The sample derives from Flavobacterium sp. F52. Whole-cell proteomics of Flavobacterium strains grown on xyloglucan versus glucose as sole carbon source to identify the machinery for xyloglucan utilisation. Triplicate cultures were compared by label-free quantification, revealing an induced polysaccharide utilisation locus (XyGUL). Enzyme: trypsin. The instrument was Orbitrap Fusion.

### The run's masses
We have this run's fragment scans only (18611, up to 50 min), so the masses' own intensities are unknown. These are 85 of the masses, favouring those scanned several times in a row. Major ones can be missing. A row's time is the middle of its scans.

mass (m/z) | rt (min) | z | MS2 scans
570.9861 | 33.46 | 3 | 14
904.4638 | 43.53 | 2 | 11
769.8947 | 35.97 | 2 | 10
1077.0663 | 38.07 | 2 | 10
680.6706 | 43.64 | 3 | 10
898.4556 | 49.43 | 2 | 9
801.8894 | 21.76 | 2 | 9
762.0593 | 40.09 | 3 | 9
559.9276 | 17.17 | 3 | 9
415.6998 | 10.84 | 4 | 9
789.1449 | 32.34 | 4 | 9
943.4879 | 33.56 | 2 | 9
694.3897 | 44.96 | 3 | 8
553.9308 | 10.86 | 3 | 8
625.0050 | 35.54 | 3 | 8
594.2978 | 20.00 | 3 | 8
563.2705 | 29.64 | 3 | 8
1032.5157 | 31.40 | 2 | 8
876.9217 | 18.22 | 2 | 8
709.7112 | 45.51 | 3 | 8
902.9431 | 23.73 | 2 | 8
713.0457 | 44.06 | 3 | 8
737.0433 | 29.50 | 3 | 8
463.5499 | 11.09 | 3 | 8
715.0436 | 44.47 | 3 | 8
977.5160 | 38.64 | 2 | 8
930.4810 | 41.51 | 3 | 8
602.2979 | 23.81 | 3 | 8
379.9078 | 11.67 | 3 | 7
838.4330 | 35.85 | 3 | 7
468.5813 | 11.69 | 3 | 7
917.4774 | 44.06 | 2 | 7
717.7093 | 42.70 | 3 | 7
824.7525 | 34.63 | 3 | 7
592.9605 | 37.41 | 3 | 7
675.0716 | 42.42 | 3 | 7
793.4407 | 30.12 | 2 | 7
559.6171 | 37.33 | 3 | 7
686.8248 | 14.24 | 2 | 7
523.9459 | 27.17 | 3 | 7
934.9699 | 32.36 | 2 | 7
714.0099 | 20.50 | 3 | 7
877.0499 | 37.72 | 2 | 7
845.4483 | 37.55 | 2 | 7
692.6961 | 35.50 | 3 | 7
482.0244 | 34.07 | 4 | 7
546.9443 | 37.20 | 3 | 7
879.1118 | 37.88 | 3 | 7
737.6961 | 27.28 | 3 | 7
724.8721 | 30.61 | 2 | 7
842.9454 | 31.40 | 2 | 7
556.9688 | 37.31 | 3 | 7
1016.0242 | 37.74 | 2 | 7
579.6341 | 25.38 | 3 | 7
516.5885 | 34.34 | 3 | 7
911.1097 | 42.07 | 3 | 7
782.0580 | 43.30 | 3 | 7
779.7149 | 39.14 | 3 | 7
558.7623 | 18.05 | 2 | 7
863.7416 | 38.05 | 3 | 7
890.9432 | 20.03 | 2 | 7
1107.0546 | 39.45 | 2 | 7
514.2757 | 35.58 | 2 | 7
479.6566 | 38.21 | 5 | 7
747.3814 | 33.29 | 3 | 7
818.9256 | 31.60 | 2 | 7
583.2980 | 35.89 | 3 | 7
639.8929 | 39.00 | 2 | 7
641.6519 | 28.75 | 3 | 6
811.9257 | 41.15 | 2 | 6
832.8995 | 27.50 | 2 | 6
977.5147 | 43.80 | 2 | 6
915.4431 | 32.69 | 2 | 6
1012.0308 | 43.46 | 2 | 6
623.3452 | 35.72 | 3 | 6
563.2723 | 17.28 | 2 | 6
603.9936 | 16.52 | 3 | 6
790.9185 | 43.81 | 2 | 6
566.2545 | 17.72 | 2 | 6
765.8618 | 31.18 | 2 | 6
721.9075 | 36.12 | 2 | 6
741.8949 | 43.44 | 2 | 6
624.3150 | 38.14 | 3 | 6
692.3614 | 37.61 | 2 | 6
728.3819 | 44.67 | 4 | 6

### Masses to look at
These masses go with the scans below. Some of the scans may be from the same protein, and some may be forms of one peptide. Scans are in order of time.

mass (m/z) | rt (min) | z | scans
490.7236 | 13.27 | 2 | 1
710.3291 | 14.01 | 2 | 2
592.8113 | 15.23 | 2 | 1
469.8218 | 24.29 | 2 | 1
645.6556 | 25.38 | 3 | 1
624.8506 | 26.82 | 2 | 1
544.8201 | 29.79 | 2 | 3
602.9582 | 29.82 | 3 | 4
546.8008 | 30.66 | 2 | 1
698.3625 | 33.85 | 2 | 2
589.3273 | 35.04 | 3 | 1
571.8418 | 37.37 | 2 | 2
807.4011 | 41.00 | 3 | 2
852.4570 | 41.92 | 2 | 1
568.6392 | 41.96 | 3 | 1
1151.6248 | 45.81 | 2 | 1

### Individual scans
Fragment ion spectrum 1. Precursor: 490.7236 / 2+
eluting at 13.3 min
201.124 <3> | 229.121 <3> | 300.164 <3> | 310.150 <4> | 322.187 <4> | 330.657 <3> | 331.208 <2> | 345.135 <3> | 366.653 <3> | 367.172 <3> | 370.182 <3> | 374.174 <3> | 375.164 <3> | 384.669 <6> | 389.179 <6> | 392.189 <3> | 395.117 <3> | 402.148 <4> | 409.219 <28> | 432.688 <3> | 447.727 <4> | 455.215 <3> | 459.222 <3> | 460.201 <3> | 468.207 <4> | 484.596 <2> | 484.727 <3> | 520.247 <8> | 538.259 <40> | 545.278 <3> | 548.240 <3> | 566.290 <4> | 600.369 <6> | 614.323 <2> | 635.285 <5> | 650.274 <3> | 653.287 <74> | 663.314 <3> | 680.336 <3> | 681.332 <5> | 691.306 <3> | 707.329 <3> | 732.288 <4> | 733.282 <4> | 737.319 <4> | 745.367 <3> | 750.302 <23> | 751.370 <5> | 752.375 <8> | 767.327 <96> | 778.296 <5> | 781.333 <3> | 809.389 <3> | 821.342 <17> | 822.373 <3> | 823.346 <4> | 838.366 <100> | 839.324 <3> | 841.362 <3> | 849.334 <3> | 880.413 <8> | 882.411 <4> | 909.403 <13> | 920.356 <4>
Candidate: AAANDESFR
Estimated confidence: very high, 99%
Peak annotations:
838.366  y7
767.327  y6
653.287  y5
538.259  y4
409.219  y3
750.302  y6-NH3
821.342  y7-NH3
909.403  y8
520.247  y4-H2O
635.285  y5-H2O
322.187  y2
310.150  b4-H2O
375.164  y6-H2O++
392.189  y3-NH3

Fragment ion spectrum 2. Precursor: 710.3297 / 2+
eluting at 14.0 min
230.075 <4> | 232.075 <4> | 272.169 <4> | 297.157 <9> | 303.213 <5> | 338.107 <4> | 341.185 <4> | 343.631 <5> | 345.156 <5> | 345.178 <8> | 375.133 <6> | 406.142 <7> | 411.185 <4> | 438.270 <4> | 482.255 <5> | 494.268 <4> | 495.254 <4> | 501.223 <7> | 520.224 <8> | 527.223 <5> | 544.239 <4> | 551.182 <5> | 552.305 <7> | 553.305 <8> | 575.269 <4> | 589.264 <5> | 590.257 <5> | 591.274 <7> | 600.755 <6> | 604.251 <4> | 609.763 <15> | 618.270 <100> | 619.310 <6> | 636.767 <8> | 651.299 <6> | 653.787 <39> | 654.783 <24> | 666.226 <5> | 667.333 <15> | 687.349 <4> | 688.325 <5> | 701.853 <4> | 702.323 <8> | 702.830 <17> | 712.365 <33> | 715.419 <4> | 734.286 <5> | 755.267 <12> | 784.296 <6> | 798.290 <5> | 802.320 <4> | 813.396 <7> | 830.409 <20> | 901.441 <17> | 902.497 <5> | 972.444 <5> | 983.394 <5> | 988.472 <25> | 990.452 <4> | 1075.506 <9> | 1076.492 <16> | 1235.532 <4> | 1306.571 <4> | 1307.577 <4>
Candidate: IAC(cam)SSAYDNYKK
Estimated confidence: very high, 99%
Peak annotations:
618.270  y10++
653.787  y11++
988.472  y8
830.409  y6
901.441  y7
667.333  y5
609.763  y10-NH3++
1075.506  y9
552.305  y4
345.156  b3
590.257  b6
1235.532  y10
438.270  y3
232.075  AC(cam) internal
230.075  DN internal
1306.571  y11
1307.577  y11 isotope

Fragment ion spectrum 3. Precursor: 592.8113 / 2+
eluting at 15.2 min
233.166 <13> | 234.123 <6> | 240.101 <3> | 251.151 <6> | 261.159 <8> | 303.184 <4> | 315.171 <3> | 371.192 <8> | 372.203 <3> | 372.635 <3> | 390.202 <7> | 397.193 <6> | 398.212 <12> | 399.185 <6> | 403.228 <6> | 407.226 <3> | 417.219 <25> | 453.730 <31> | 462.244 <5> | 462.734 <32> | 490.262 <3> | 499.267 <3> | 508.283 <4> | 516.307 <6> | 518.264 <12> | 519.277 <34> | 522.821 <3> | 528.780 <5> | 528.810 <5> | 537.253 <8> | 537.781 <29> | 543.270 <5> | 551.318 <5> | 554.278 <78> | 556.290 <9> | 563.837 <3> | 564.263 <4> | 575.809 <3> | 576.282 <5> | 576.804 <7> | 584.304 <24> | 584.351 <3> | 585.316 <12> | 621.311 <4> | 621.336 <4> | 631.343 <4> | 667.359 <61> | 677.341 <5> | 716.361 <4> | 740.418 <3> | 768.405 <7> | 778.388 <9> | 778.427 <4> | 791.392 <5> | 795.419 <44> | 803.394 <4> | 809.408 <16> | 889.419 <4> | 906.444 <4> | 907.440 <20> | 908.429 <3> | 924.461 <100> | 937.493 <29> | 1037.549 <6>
Candidate: FIEQIHNQR
Estimated confidence: very high, 99%
Peak annotations:
924.461  y7
554.278  y4
667.359  y5
795.419  y6
519.277  y8++
462.734  y7++
453.730  y7-H2O++
417.219  y3
907.440  y7-NH3
233.166  a2
398.212  y6++
518.264  b4
778.388  y6-NH3
371.192  IEQ internal
537.253  y4-NH3
261.159  b2
390.202  b3
768.405  b6
1037.549  y8
251.151  IH internal
906.444  y7-H2O
631.343  b5
490.262  a4

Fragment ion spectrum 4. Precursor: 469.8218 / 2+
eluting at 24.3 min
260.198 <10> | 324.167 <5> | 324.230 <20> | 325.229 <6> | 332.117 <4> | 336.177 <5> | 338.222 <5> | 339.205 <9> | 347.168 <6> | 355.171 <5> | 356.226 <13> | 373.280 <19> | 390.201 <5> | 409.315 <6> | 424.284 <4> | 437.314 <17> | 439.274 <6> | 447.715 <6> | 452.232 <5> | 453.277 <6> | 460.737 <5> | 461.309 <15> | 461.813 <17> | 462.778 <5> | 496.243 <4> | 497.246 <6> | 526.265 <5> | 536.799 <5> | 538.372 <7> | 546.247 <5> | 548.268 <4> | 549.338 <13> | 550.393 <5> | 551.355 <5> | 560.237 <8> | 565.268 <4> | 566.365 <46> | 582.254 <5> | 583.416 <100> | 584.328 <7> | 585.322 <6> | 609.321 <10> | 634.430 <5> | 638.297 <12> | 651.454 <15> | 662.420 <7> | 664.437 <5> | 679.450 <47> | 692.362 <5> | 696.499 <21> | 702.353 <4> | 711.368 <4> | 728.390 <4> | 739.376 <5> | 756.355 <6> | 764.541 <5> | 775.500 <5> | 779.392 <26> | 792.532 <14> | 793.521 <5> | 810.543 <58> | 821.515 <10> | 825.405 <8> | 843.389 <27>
Candidate: KNIPILIK
Estimated confidence: very high, 99%
Peak annotations:
583.416  y5
810.543  y7
679.450  b6
566.365  b5
696.499  y6
324.230  IPI internal
373.280  y3
437.314  IPIL internal
461.813  parent-NH3++ isotope
651.454  a6
461.309  parent-NH3++
792.532  b7
356.226  b3
549.338  b5-NH3
260.198  y2
339.205  b3-NH3
538.372  a5
662.420  b6-NH3
453.277  b4
338.222  b3-H2O
764.541  a7
775.500  b7-NH3
793.521  y7-NH3

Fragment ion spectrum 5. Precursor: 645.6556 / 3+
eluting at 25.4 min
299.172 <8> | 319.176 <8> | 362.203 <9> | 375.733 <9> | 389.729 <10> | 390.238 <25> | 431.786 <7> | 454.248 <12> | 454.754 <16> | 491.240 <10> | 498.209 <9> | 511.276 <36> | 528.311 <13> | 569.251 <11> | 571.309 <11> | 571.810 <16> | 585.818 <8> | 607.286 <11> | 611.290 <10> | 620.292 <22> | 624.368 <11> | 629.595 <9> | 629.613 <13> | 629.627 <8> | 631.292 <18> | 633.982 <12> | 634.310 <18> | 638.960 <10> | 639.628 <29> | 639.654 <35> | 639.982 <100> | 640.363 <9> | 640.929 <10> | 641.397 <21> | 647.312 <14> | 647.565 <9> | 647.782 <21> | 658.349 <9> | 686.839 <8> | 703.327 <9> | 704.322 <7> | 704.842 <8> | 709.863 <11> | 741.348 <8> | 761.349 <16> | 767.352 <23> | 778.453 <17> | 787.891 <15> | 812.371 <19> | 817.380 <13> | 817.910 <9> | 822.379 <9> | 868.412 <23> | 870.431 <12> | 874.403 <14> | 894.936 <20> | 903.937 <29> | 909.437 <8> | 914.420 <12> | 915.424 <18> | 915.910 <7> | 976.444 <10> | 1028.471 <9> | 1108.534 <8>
Candidate: KALNTLHENFFEENTK
Estimated confidence: very high, 99%
Peak annotations:
639.982  parent-NH3+++
511.276  b9++
639.654  parent-H2O+++
903.937  y15++
868.412  y14++
767.352  y6
620.292  y5
647.782  y10++
641.397  b6
894.936  b15++
778.453  b7
528.311  b5
914.420  y7
454.248  b8++
624.368  b6-NH3
389.729  b7++
491.240  y4
658.349  b11++
1028.471  y8
362.203  y3
299.172  ALN internal
704.322  y11++

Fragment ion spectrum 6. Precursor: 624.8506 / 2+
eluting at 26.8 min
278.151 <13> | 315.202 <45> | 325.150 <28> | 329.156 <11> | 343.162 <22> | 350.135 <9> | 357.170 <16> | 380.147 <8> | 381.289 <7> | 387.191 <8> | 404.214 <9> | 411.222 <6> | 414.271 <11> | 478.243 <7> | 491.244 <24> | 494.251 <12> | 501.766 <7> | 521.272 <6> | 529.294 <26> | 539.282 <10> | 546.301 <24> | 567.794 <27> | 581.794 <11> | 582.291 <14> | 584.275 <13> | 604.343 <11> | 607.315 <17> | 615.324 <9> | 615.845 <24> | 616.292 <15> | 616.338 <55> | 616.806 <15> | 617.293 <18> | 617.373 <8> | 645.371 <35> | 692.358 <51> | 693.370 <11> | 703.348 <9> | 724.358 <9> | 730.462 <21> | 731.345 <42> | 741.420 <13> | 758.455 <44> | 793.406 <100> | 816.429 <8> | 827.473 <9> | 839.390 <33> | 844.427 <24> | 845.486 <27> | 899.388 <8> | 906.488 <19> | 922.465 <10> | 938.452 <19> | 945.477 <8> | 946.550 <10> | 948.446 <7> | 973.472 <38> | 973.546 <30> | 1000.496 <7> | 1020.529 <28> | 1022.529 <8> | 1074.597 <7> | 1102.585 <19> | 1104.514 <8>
Candidate: RLFEVLSQEK
Estimated confidence: very high, 99%
Peak annotations:
616.338  parent-NH3++
758.455  b6
645.371  b5
973.546  b8
845.486  b7
491.244  y4
546.301  b4
615.845  parent-H2O++
730.462  a6
1102.585  b9
741.420  b6-NH3
827.473  b7-H2O
404.214  y3
617.373  a5
1074.597  a9
Another precursor seems to contribute: RGDGPTFLEMK/2 at m/z 625.81, with y2 278.151, b3 329.156, b6 584.275, b7 731.345, b8 844.427, y8 922.465, b9 973.472, b10 1104.514

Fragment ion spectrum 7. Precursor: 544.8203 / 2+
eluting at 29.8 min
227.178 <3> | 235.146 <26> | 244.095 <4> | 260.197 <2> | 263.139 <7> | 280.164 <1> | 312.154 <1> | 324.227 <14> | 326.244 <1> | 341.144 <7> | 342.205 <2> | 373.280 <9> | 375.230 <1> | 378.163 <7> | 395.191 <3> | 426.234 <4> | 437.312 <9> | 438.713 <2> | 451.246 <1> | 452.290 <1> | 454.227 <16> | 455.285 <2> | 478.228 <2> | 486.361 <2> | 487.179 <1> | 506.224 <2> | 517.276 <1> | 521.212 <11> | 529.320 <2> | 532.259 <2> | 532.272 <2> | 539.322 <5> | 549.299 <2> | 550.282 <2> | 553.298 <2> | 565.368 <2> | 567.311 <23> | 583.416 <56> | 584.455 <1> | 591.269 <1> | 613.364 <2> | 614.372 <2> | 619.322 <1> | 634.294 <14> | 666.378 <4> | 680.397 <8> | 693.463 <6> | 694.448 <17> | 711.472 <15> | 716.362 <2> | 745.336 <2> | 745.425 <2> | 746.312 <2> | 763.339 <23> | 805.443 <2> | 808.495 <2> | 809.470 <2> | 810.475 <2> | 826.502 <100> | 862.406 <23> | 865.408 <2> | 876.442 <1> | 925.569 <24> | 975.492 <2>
Candidate: YVDQPLLIK
Estimated confidence: very high, 99%
Peak annotations:
826.502  y7
583.416  y5
235.146  a2
925.569  y8
694.448  y6-NH3
454.227  DQPL internal
711.472  y6
324.227  PLL internal
373.280  y3
437.312  PLLI internal
263.139  b2
341.144  DQP internal
378.163  b3
244.095  DQ internal
716.362  b6
486.361  y4
808.495  y7-H2O
506.224  b4
810.475  y7-NH3 isotope
809.470  y7-NH3
260.197  y2
478.228  a4

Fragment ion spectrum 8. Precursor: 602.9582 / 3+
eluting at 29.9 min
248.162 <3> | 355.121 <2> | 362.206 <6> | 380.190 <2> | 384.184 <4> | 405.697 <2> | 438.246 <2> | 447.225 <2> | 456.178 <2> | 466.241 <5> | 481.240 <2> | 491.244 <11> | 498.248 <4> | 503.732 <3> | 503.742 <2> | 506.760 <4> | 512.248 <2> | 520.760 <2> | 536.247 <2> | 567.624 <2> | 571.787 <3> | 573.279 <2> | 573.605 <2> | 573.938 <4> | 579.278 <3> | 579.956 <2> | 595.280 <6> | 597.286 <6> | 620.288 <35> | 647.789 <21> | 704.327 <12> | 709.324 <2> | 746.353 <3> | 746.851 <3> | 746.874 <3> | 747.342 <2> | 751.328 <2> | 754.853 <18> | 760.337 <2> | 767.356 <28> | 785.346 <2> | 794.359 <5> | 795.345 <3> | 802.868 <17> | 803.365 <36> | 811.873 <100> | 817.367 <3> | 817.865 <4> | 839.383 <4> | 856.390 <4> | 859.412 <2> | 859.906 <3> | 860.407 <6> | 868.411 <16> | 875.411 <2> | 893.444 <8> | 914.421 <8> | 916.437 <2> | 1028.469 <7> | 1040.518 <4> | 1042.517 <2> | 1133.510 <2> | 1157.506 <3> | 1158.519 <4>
Against scan 5, this peptide measures about 128.09 Da lighter. Recurring here: that scan's y4, y5, y6, y7, y8, y10++, y11++ and y14++. Shifted by that mass, divided by the ion's charge: that scan's b9++ to 447.225 (b8++ here).
Candidate: ALNTLHENFFEENTK
Estimated confidence: very high, 99%
Peak annotations:
811.873  y13++
803.365  y13-NH3++
620.288  y5
767.356  y6
647.789  y10++
754.853  y12++
802.868  y13-H2O++
868.411  y14++
704.327  y11++
491.244  y4
914.421  y7
893.444  b8
1028.469  y8
597.286  parent-NH3+++
362.206  y3
860.407  y14-NH3++ isotope
466.241  NTLH internal
1040.518  b9
1158.519  y9 isotope
384.184  y6++
579.278  y14+++
1157.506  y9
859.906  y14-NH3++
248.162  y2
481.240  TLHE internal
380.190  LHE internal
859.412  y14-H2O++
447.225  b8++
520.760  b9++
512.248  b9-NH3++

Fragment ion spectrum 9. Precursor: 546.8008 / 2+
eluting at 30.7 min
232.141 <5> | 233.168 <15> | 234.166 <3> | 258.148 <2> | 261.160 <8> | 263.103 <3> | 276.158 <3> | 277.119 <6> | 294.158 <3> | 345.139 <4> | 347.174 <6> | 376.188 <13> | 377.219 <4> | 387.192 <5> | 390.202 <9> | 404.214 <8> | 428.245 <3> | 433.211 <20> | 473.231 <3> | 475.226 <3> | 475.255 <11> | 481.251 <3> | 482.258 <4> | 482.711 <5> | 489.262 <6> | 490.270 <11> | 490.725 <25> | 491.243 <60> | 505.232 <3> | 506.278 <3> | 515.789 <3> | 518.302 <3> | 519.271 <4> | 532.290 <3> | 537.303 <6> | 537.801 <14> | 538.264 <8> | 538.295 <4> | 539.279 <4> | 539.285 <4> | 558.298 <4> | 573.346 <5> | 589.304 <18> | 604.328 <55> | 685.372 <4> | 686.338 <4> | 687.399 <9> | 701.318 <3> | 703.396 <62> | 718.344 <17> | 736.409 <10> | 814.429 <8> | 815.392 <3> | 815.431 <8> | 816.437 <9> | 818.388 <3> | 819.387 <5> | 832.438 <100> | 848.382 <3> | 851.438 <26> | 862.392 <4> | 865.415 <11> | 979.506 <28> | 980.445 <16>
Relative to scan 6, this peptide measures about 156.10 Da lighter. Recurring here: scan 6's y3 and y4. Shifted by that mass: that scan's b4 to 390.202 (b3 here), b5 to 489.262 (b4 here).
Candidate: LFEVLSQEK
Estimated confidence: very high, 99%
Peak annotations:
832.438  y7
703.396  y6
491.243  y4
604.328  y5
979.506  y8
233.168  a2
537.801  parent-H2O++
376.188  FEV internal
390.202  b3
404.214  y3
261.160  b2
814.429  y7-H2O
489.262  b4
277.119  FE internal
387.192  y3-NH3
345.139  SQE internal
473.231  y4-H2O
481.251  y8-H2O++
294.158  y5-NH3++
276.158  y2
258.148  y2-H2O

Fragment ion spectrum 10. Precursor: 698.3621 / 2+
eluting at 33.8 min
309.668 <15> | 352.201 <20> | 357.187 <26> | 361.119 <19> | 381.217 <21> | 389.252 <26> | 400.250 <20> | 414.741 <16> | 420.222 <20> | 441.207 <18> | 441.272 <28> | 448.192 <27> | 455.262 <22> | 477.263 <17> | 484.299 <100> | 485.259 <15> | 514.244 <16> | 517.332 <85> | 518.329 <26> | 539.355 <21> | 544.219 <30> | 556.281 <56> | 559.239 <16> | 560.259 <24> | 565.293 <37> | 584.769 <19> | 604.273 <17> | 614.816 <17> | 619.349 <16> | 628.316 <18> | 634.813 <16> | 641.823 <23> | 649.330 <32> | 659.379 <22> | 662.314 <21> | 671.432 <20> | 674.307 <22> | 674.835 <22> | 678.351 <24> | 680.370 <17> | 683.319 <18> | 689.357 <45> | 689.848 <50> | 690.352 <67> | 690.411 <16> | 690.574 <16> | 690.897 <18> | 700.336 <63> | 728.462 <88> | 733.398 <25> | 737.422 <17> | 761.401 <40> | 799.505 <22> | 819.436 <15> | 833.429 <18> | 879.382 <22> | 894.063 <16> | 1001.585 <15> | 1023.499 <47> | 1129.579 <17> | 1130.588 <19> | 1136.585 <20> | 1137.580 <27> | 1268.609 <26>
Candidate: KMIFDEDGISLK
Estimated confidence: high, 90%
Peak annotations:
517.332  y5
690.352  parent-NH3++ isotope
689.848  parent-NH3++
1023.499  y9
689.357  parent-H2O++
761.401  y7
1137.580  y10 isotope
560.259  b10-NH3++
879.382  b7
1136.585  y10

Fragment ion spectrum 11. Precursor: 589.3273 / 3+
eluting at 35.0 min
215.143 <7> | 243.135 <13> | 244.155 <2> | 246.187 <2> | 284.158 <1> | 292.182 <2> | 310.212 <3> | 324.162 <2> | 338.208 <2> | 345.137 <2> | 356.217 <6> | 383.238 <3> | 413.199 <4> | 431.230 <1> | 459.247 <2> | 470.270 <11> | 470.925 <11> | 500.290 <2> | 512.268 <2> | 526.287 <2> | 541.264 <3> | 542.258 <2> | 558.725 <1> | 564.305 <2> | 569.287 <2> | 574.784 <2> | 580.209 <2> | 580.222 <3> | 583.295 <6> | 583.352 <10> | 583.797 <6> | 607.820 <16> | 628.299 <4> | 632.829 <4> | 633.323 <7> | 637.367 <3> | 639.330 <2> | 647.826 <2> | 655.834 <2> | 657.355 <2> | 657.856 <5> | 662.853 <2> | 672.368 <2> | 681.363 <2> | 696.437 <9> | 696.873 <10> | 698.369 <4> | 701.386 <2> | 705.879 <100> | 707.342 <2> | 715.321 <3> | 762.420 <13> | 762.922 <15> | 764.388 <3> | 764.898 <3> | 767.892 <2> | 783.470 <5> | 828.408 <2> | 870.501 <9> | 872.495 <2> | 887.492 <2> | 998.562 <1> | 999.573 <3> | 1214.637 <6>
Candidate: ELIPVSEQSSLLSHVK
Estimated confidence: very high, 99%
Peak annotations:
705.879  y13++
607.820  y11++
762.922  y14++ isotope
243.135  b2
762.420  y14++
470.925  y13+++
470.270  y4
696.873  y13-H2O++
583.352  y5
696.437  y6
870.501  y8
356.217  b3
1214.637  y11
783.470  y7
413.199  PVSE internal
541.264  PVSEQ internal
310.212  IPV internal
383.238  y3
657.355  y12++
338.208  b3-H2O
564.305  y10++
292.182  y5++
345.137  SEQ internal
998.562  y9
284.158  PVS internal

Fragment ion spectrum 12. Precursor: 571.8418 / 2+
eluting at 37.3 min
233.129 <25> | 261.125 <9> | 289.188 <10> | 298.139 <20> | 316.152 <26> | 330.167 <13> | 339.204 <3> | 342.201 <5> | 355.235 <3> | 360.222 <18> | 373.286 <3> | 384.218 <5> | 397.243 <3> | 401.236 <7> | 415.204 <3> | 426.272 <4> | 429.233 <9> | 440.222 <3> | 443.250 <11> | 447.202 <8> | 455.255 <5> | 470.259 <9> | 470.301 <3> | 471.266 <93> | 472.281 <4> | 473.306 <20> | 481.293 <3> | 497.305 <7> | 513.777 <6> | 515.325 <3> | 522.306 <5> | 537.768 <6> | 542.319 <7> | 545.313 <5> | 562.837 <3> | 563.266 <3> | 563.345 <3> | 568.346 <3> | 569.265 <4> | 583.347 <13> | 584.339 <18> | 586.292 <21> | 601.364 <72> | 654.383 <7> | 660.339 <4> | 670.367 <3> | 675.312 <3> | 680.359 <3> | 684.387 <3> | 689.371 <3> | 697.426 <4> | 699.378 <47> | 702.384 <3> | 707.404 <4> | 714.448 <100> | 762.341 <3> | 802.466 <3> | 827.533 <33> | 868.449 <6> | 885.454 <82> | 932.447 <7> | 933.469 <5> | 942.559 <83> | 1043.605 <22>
Candidate: VTDLLQLAAAK
Estimated confidence: very high, 99%
Peak annotations:
714.448  y7
942.559  y9
601.364  y6
827.533  y8
316.152  b3
1043.605  y10
473.306  y5
298.139  b3-H2O
584.339  y6-NH3
360.222  y4
330.167  TDL internal
443.250  TDLL internal
289.188  y3
470.259  DLLQ internal
429.233  b4
542.319  b5
401.236  a4
342.201  DLL internal
522.306  y10++
697.426  y7-NH3
426.272  LQLA internal
562.837  parent-H2O++
355.235  LLQ internal

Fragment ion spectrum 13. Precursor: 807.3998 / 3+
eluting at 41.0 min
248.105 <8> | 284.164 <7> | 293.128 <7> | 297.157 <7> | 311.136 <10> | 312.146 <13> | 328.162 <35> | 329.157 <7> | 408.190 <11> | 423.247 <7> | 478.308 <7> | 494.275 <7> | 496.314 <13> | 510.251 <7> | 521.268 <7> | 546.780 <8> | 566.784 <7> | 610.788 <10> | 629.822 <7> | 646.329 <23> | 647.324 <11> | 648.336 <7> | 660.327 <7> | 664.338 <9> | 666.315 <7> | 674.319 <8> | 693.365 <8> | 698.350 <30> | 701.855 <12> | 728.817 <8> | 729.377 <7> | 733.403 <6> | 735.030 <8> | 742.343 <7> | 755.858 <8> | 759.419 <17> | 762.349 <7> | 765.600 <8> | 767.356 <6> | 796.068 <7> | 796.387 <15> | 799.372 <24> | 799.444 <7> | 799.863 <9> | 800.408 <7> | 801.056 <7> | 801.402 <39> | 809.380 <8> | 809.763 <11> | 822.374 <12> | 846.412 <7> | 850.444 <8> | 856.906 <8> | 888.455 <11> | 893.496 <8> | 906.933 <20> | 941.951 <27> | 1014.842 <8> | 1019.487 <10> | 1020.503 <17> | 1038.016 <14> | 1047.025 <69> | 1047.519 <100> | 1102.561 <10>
Candidate: QAQPIATISYQEAMELSHFGAK
Estimated confidence: high, 90%
Peak annotations:
1047.519  y19++ isotope
1047.025  y19++
801.402  parent-H2O+++
328.162  b3
698.350  y19+++
941.951  y17++
799.372  y14++
646.329  y6
759.419  y7
1038.016  y19-H2O++
496.314  PIATI internal
888.455  y8
408.190  b4-NH3
311.136  b3-NH3
1019.487  y9
674.319  y12++
755.858  y13++
521.268  b5-NH3
297.157  AQP internal
510.251  y9++

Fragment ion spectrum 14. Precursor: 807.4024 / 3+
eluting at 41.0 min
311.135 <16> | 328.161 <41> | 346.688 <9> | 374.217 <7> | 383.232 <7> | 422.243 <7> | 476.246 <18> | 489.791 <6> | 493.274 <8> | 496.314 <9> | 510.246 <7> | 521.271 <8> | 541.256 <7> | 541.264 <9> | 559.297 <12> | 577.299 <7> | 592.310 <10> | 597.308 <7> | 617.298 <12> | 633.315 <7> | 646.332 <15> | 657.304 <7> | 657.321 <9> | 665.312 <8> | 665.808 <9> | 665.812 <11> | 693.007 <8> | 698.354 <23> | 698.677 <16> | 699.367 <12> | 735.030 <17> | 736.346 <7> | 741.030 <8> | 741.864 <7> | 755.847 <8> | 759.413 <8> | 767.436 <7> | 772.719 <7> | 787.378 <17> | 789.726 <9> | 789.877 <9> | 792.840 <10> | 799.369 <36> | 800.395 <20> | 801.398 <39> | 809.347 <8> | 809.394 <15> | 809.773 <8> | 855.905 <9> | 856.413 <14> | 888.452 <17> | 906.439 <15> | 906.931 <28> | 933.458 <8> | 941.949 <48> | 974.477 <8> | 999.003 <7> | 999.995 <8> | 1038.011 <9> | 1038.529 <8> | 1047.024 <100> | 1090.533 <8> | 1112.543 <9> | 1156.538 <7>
Same precursor as scan 13 and at about the same time. Recurring here: that scan's y7, y8, y9++, y13++, y14++, y17++, y19++ and y19+++.
Candidate: QAQPIATISYQEAMELSHFGAK
Estimated confidence: very high, 99%
Peak annotations:
1047.024  y19++
941.949  y17++
328.161  b3
801.398  parent-H2O+++
799.369  y14++
698.354  y19+++
888.452  y8
311.135  b3-NH3
906.439  y16++
646.332  y6
856.413  y15++ isotope
559.297  y5
665.812  y12-H2O++ isotope
592.310  b6-NH3
855.905  y15++
665.808  y12-NH3++
1038.011  y19-H2O++
496.314  PIATI internal
741.030  y20+++
521.271  b5-NH3
933.458  y17-NH3++
1090.533  y10
665.312  y12-H2O++
1038.529  y19-NH3++
759.413  y7
999.995  b18++
755.847  y13++
510.246  y9++
422.243  y4

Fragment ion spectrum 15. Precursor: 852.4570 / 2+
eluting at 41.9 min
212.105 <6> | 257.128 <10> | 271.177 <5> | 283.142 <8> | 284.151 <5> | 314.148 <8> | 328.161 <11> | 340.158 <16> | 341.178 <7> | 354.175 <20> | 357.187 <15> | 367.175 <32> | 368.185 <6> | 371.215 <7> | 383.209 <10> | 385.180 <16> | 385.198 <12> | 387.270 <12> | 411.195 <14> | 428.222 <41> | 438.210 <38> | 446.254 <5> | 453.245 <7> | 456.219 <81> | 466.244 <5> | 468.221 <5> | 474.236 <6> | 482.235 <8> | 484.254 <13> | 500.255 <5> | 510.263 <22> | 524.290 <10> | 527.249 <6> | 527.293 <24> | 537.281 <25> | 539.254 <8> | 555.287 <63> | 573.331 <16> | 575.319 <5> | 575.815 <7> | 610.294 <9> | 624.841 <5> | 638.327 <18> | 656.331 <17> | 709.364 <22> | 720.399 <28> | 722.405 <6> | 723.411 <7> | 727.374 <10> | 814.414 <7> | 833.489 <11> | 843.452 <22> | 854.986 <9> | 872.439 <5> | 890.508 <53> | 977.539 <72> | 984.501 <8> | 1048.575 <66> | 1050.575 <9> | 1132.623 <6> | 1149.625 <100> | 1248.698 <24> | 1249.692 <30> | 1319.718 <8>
Candidate: GAGAGAAVTASGIFADVIR
Estimated confidence: very high, 99%
Peak annotations:
1149.625  y11
456.219  b7
977.539  y9
1048.575  y10
555.287  b8
890.508  y8
428.222  a7
438.210  b7-H2O
367.175  b6-H2O
1249.692  y12 isotope
720.399  y6
537.281  b8-H2O
1248.698  y12
527.293  a8
709.364  b10-H2O
843.452  parent-H2O++
638.327  b9-H2O
656.331  b9
385.180  b6
573.331  y5
357.187  a6
387.270  y3
833.489  y7
257.128  b4
727.374  b10
314.148  b5
984.501  b13
1319.718  y13
814.414  b11
271.177  y2-NH3
575.319  y11++
624.841  y12++

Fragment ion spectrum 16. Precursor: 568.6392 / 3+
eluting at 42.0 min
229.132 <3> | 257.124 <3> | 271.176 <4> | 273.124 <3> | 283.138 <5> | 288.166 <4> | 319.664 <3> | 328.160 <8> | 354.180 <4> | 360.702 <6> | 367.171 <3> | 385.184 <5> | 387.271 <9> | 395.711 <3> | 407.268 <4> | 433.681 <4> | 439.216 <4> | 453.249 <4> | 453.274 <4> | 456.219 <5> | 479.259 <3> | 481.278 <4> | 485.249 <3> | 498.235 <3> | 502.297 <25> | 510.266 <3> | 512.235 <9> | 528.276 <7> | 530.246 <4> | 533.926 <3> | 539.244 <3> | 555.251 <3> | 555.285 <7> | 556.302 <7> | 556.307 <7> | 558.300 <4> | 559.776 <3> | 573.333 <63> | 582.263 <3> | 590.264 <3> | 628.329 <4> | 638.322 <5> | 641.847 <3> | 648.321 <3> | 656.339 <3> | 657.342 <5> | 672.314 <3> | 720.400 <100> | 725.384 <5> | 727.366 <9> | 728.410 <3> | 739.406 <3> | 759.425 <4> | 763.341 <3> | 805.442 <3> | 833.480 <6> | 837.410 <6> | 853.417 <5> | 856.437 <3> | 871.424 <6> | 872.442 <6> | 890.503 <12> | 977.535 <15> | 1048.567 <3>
The same neutral mass as scan 15, in a different charge state and at about the same time. Recurring here: scan 15's b10, y3, y5, y6, y7, y8, y9 and y10.
Candidate: GAGAGAAVTASGIFADVIR
Estimated confidence: very high, 99%
Peak annotations:
720.400  y6
573.333  y5
502.297  y4
977.535  y9
890.503  y8
387.271  y3
727.366  b10
555.285  b8
556.307  y5-NH3
833.480  y7
360.702  y6++
871.424  b12
853.417  b12-H2O
638.322  b9-H2O
456.219  b7
385.184  b6
271.176  y2-NH3
257.124  b4
367.171  b6-H2O
1048.567  y10
656.339  b9

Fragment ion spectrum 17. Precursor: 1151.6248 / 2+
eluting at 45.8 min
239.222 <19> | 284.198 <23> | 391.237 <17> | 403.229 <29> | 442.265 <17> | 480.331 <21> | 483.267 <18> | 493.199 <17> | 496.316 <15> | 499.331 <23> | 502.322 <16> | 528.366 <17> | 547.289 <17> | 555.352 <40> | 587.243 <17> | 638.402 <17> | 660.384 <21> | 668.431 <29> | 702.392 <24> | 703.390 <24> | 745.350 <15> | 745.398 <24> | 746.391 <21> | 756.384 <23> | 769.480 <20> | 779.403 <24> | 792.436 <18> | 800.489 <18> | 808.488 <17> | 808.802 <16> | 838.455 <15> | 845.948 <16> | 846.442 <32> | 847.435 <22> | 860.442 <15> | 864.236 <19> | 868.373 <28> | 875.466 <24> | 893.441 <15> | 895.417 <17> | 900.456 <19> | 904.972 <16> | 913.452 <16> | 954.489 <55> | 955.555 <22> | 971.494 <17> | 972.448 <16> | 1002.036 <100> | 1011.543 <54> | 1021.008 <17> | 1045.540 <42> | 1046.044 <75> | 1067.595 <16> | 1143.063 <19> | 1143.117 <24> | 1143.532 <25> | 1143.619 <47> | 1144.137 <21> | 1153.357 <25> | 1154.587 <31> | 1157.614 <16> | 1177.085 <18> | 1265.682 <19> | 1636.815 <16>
Candidate: IVSPVYTNPISTISGAWLDIR
Estimated confidence: high, 90%
Peak annotations:
1002.036  y18++
1046.044  y19++ isotope
954.489  b9-NH3
1143.619  parent-NH3++ isotope
1045.540  y19++
1154.587  b11-NH3
403.229  y3
1143.117  parent-NH3++
702.392  y5
900.456  y8-NH3
1067.595  b10-NH3
496.316  b5

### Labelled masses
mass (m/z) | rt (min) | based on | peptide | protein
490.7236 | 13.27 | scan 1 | AAANDESFR | Bifunctional aspartokinase/homoserine dehydrogenase 1 (A0AAC9CX52)
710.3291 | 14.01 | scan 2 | IAC(cam)SSAYDNYKK | Bifunctional aspartokinase/homoserine dehydrogenase 1 (A0AAC9CX52)
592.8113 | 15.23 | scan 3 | FIEQIHNQR | Bifunctional aspartokinase/homoserine dehydrogenase 1 (A0AAC9CX52)
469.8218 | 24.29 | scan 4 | KNIPILIK | Bifunctional aspartokinase/homoserine dehydrogenase 1 (A0AAC9CX52)
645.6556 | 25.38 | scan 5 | KALNTLHENFFEENTK | Bifunctional aspartokinase/homoserine dehydrogenase 1 (A0AAC9CX52)
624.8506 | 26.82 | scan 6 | RLFEVLSQEK | Bifunctional aspartokinase/homoserine dehydrogenase 1 (A0AAC9CX52)
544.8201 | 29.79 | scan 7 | YVDQPLLIK | Bifunctional aspartokinase/homoserine dehydrogenase 1 (A0AAC9CX52)
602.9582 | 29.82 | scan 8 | ALNTLHENFFEENTK | Bifunctional aspartokinase/homoserine dehydrogenase 1 (A0AAC9CX52)
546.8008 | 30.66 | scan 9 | LFEVLSQEK | Bifunctional aspartokinase/homoserine dehydrogenase 1 (A0AAC9CX52)
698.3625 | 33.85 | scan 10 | KMIFDEDGISLK | Bifunctional aspartokinase/homoserine dehydrogenase 1 (A0AAC9CX52)
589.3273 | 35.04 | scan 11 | ELIPVSEQSSLLSHVK | Bifunctional aspartokinase/homoserine dehydrogenase 1 (A0AAC9CX52)
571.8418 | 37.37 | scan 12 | VTDLLQLAAAK | Bifunctional aspartokinase/homoserine dehydrogenase 1 (A0AAC9CX52)
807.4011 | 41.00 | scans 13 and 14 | QAQPIATISYQEAMELSHFGAK | a variant or close relative of Bifunctional aspartokinase/homoserine dehydrogenase 1 (A0AAC9CX52)
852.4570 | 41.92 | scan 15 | GAGAGAAVTASGIFADVIR | Bifunctional aspartokinase/homoserine dehydrogenase 1 (A0AAC9CX52)
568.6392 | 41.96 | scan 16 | GAGAGAAVTASGIFADVIR | Bifunctional aspartokinase/homoserine dehydrogenase 1 (A0AAC9CX52)
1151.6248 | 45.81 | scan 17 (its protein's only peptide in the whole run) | IVSPVYTNPISTISGAWLDIR | Susd and RagB outer membrane lipoprotein (A0AAC9GIZ0) (rests on one peptide)

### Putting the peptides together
- Scans 1, 2, 3, 4, 5, 6, 7, 8, 9, 10, 11, 12, 13, 14, 15 and 16: 14 peptides of Bifunctional aspartokinase/homoserine dehydrogenase 1 (thrA_1, A0AAC9CX52, Flavobacterium anhuiense) or of its close relatives.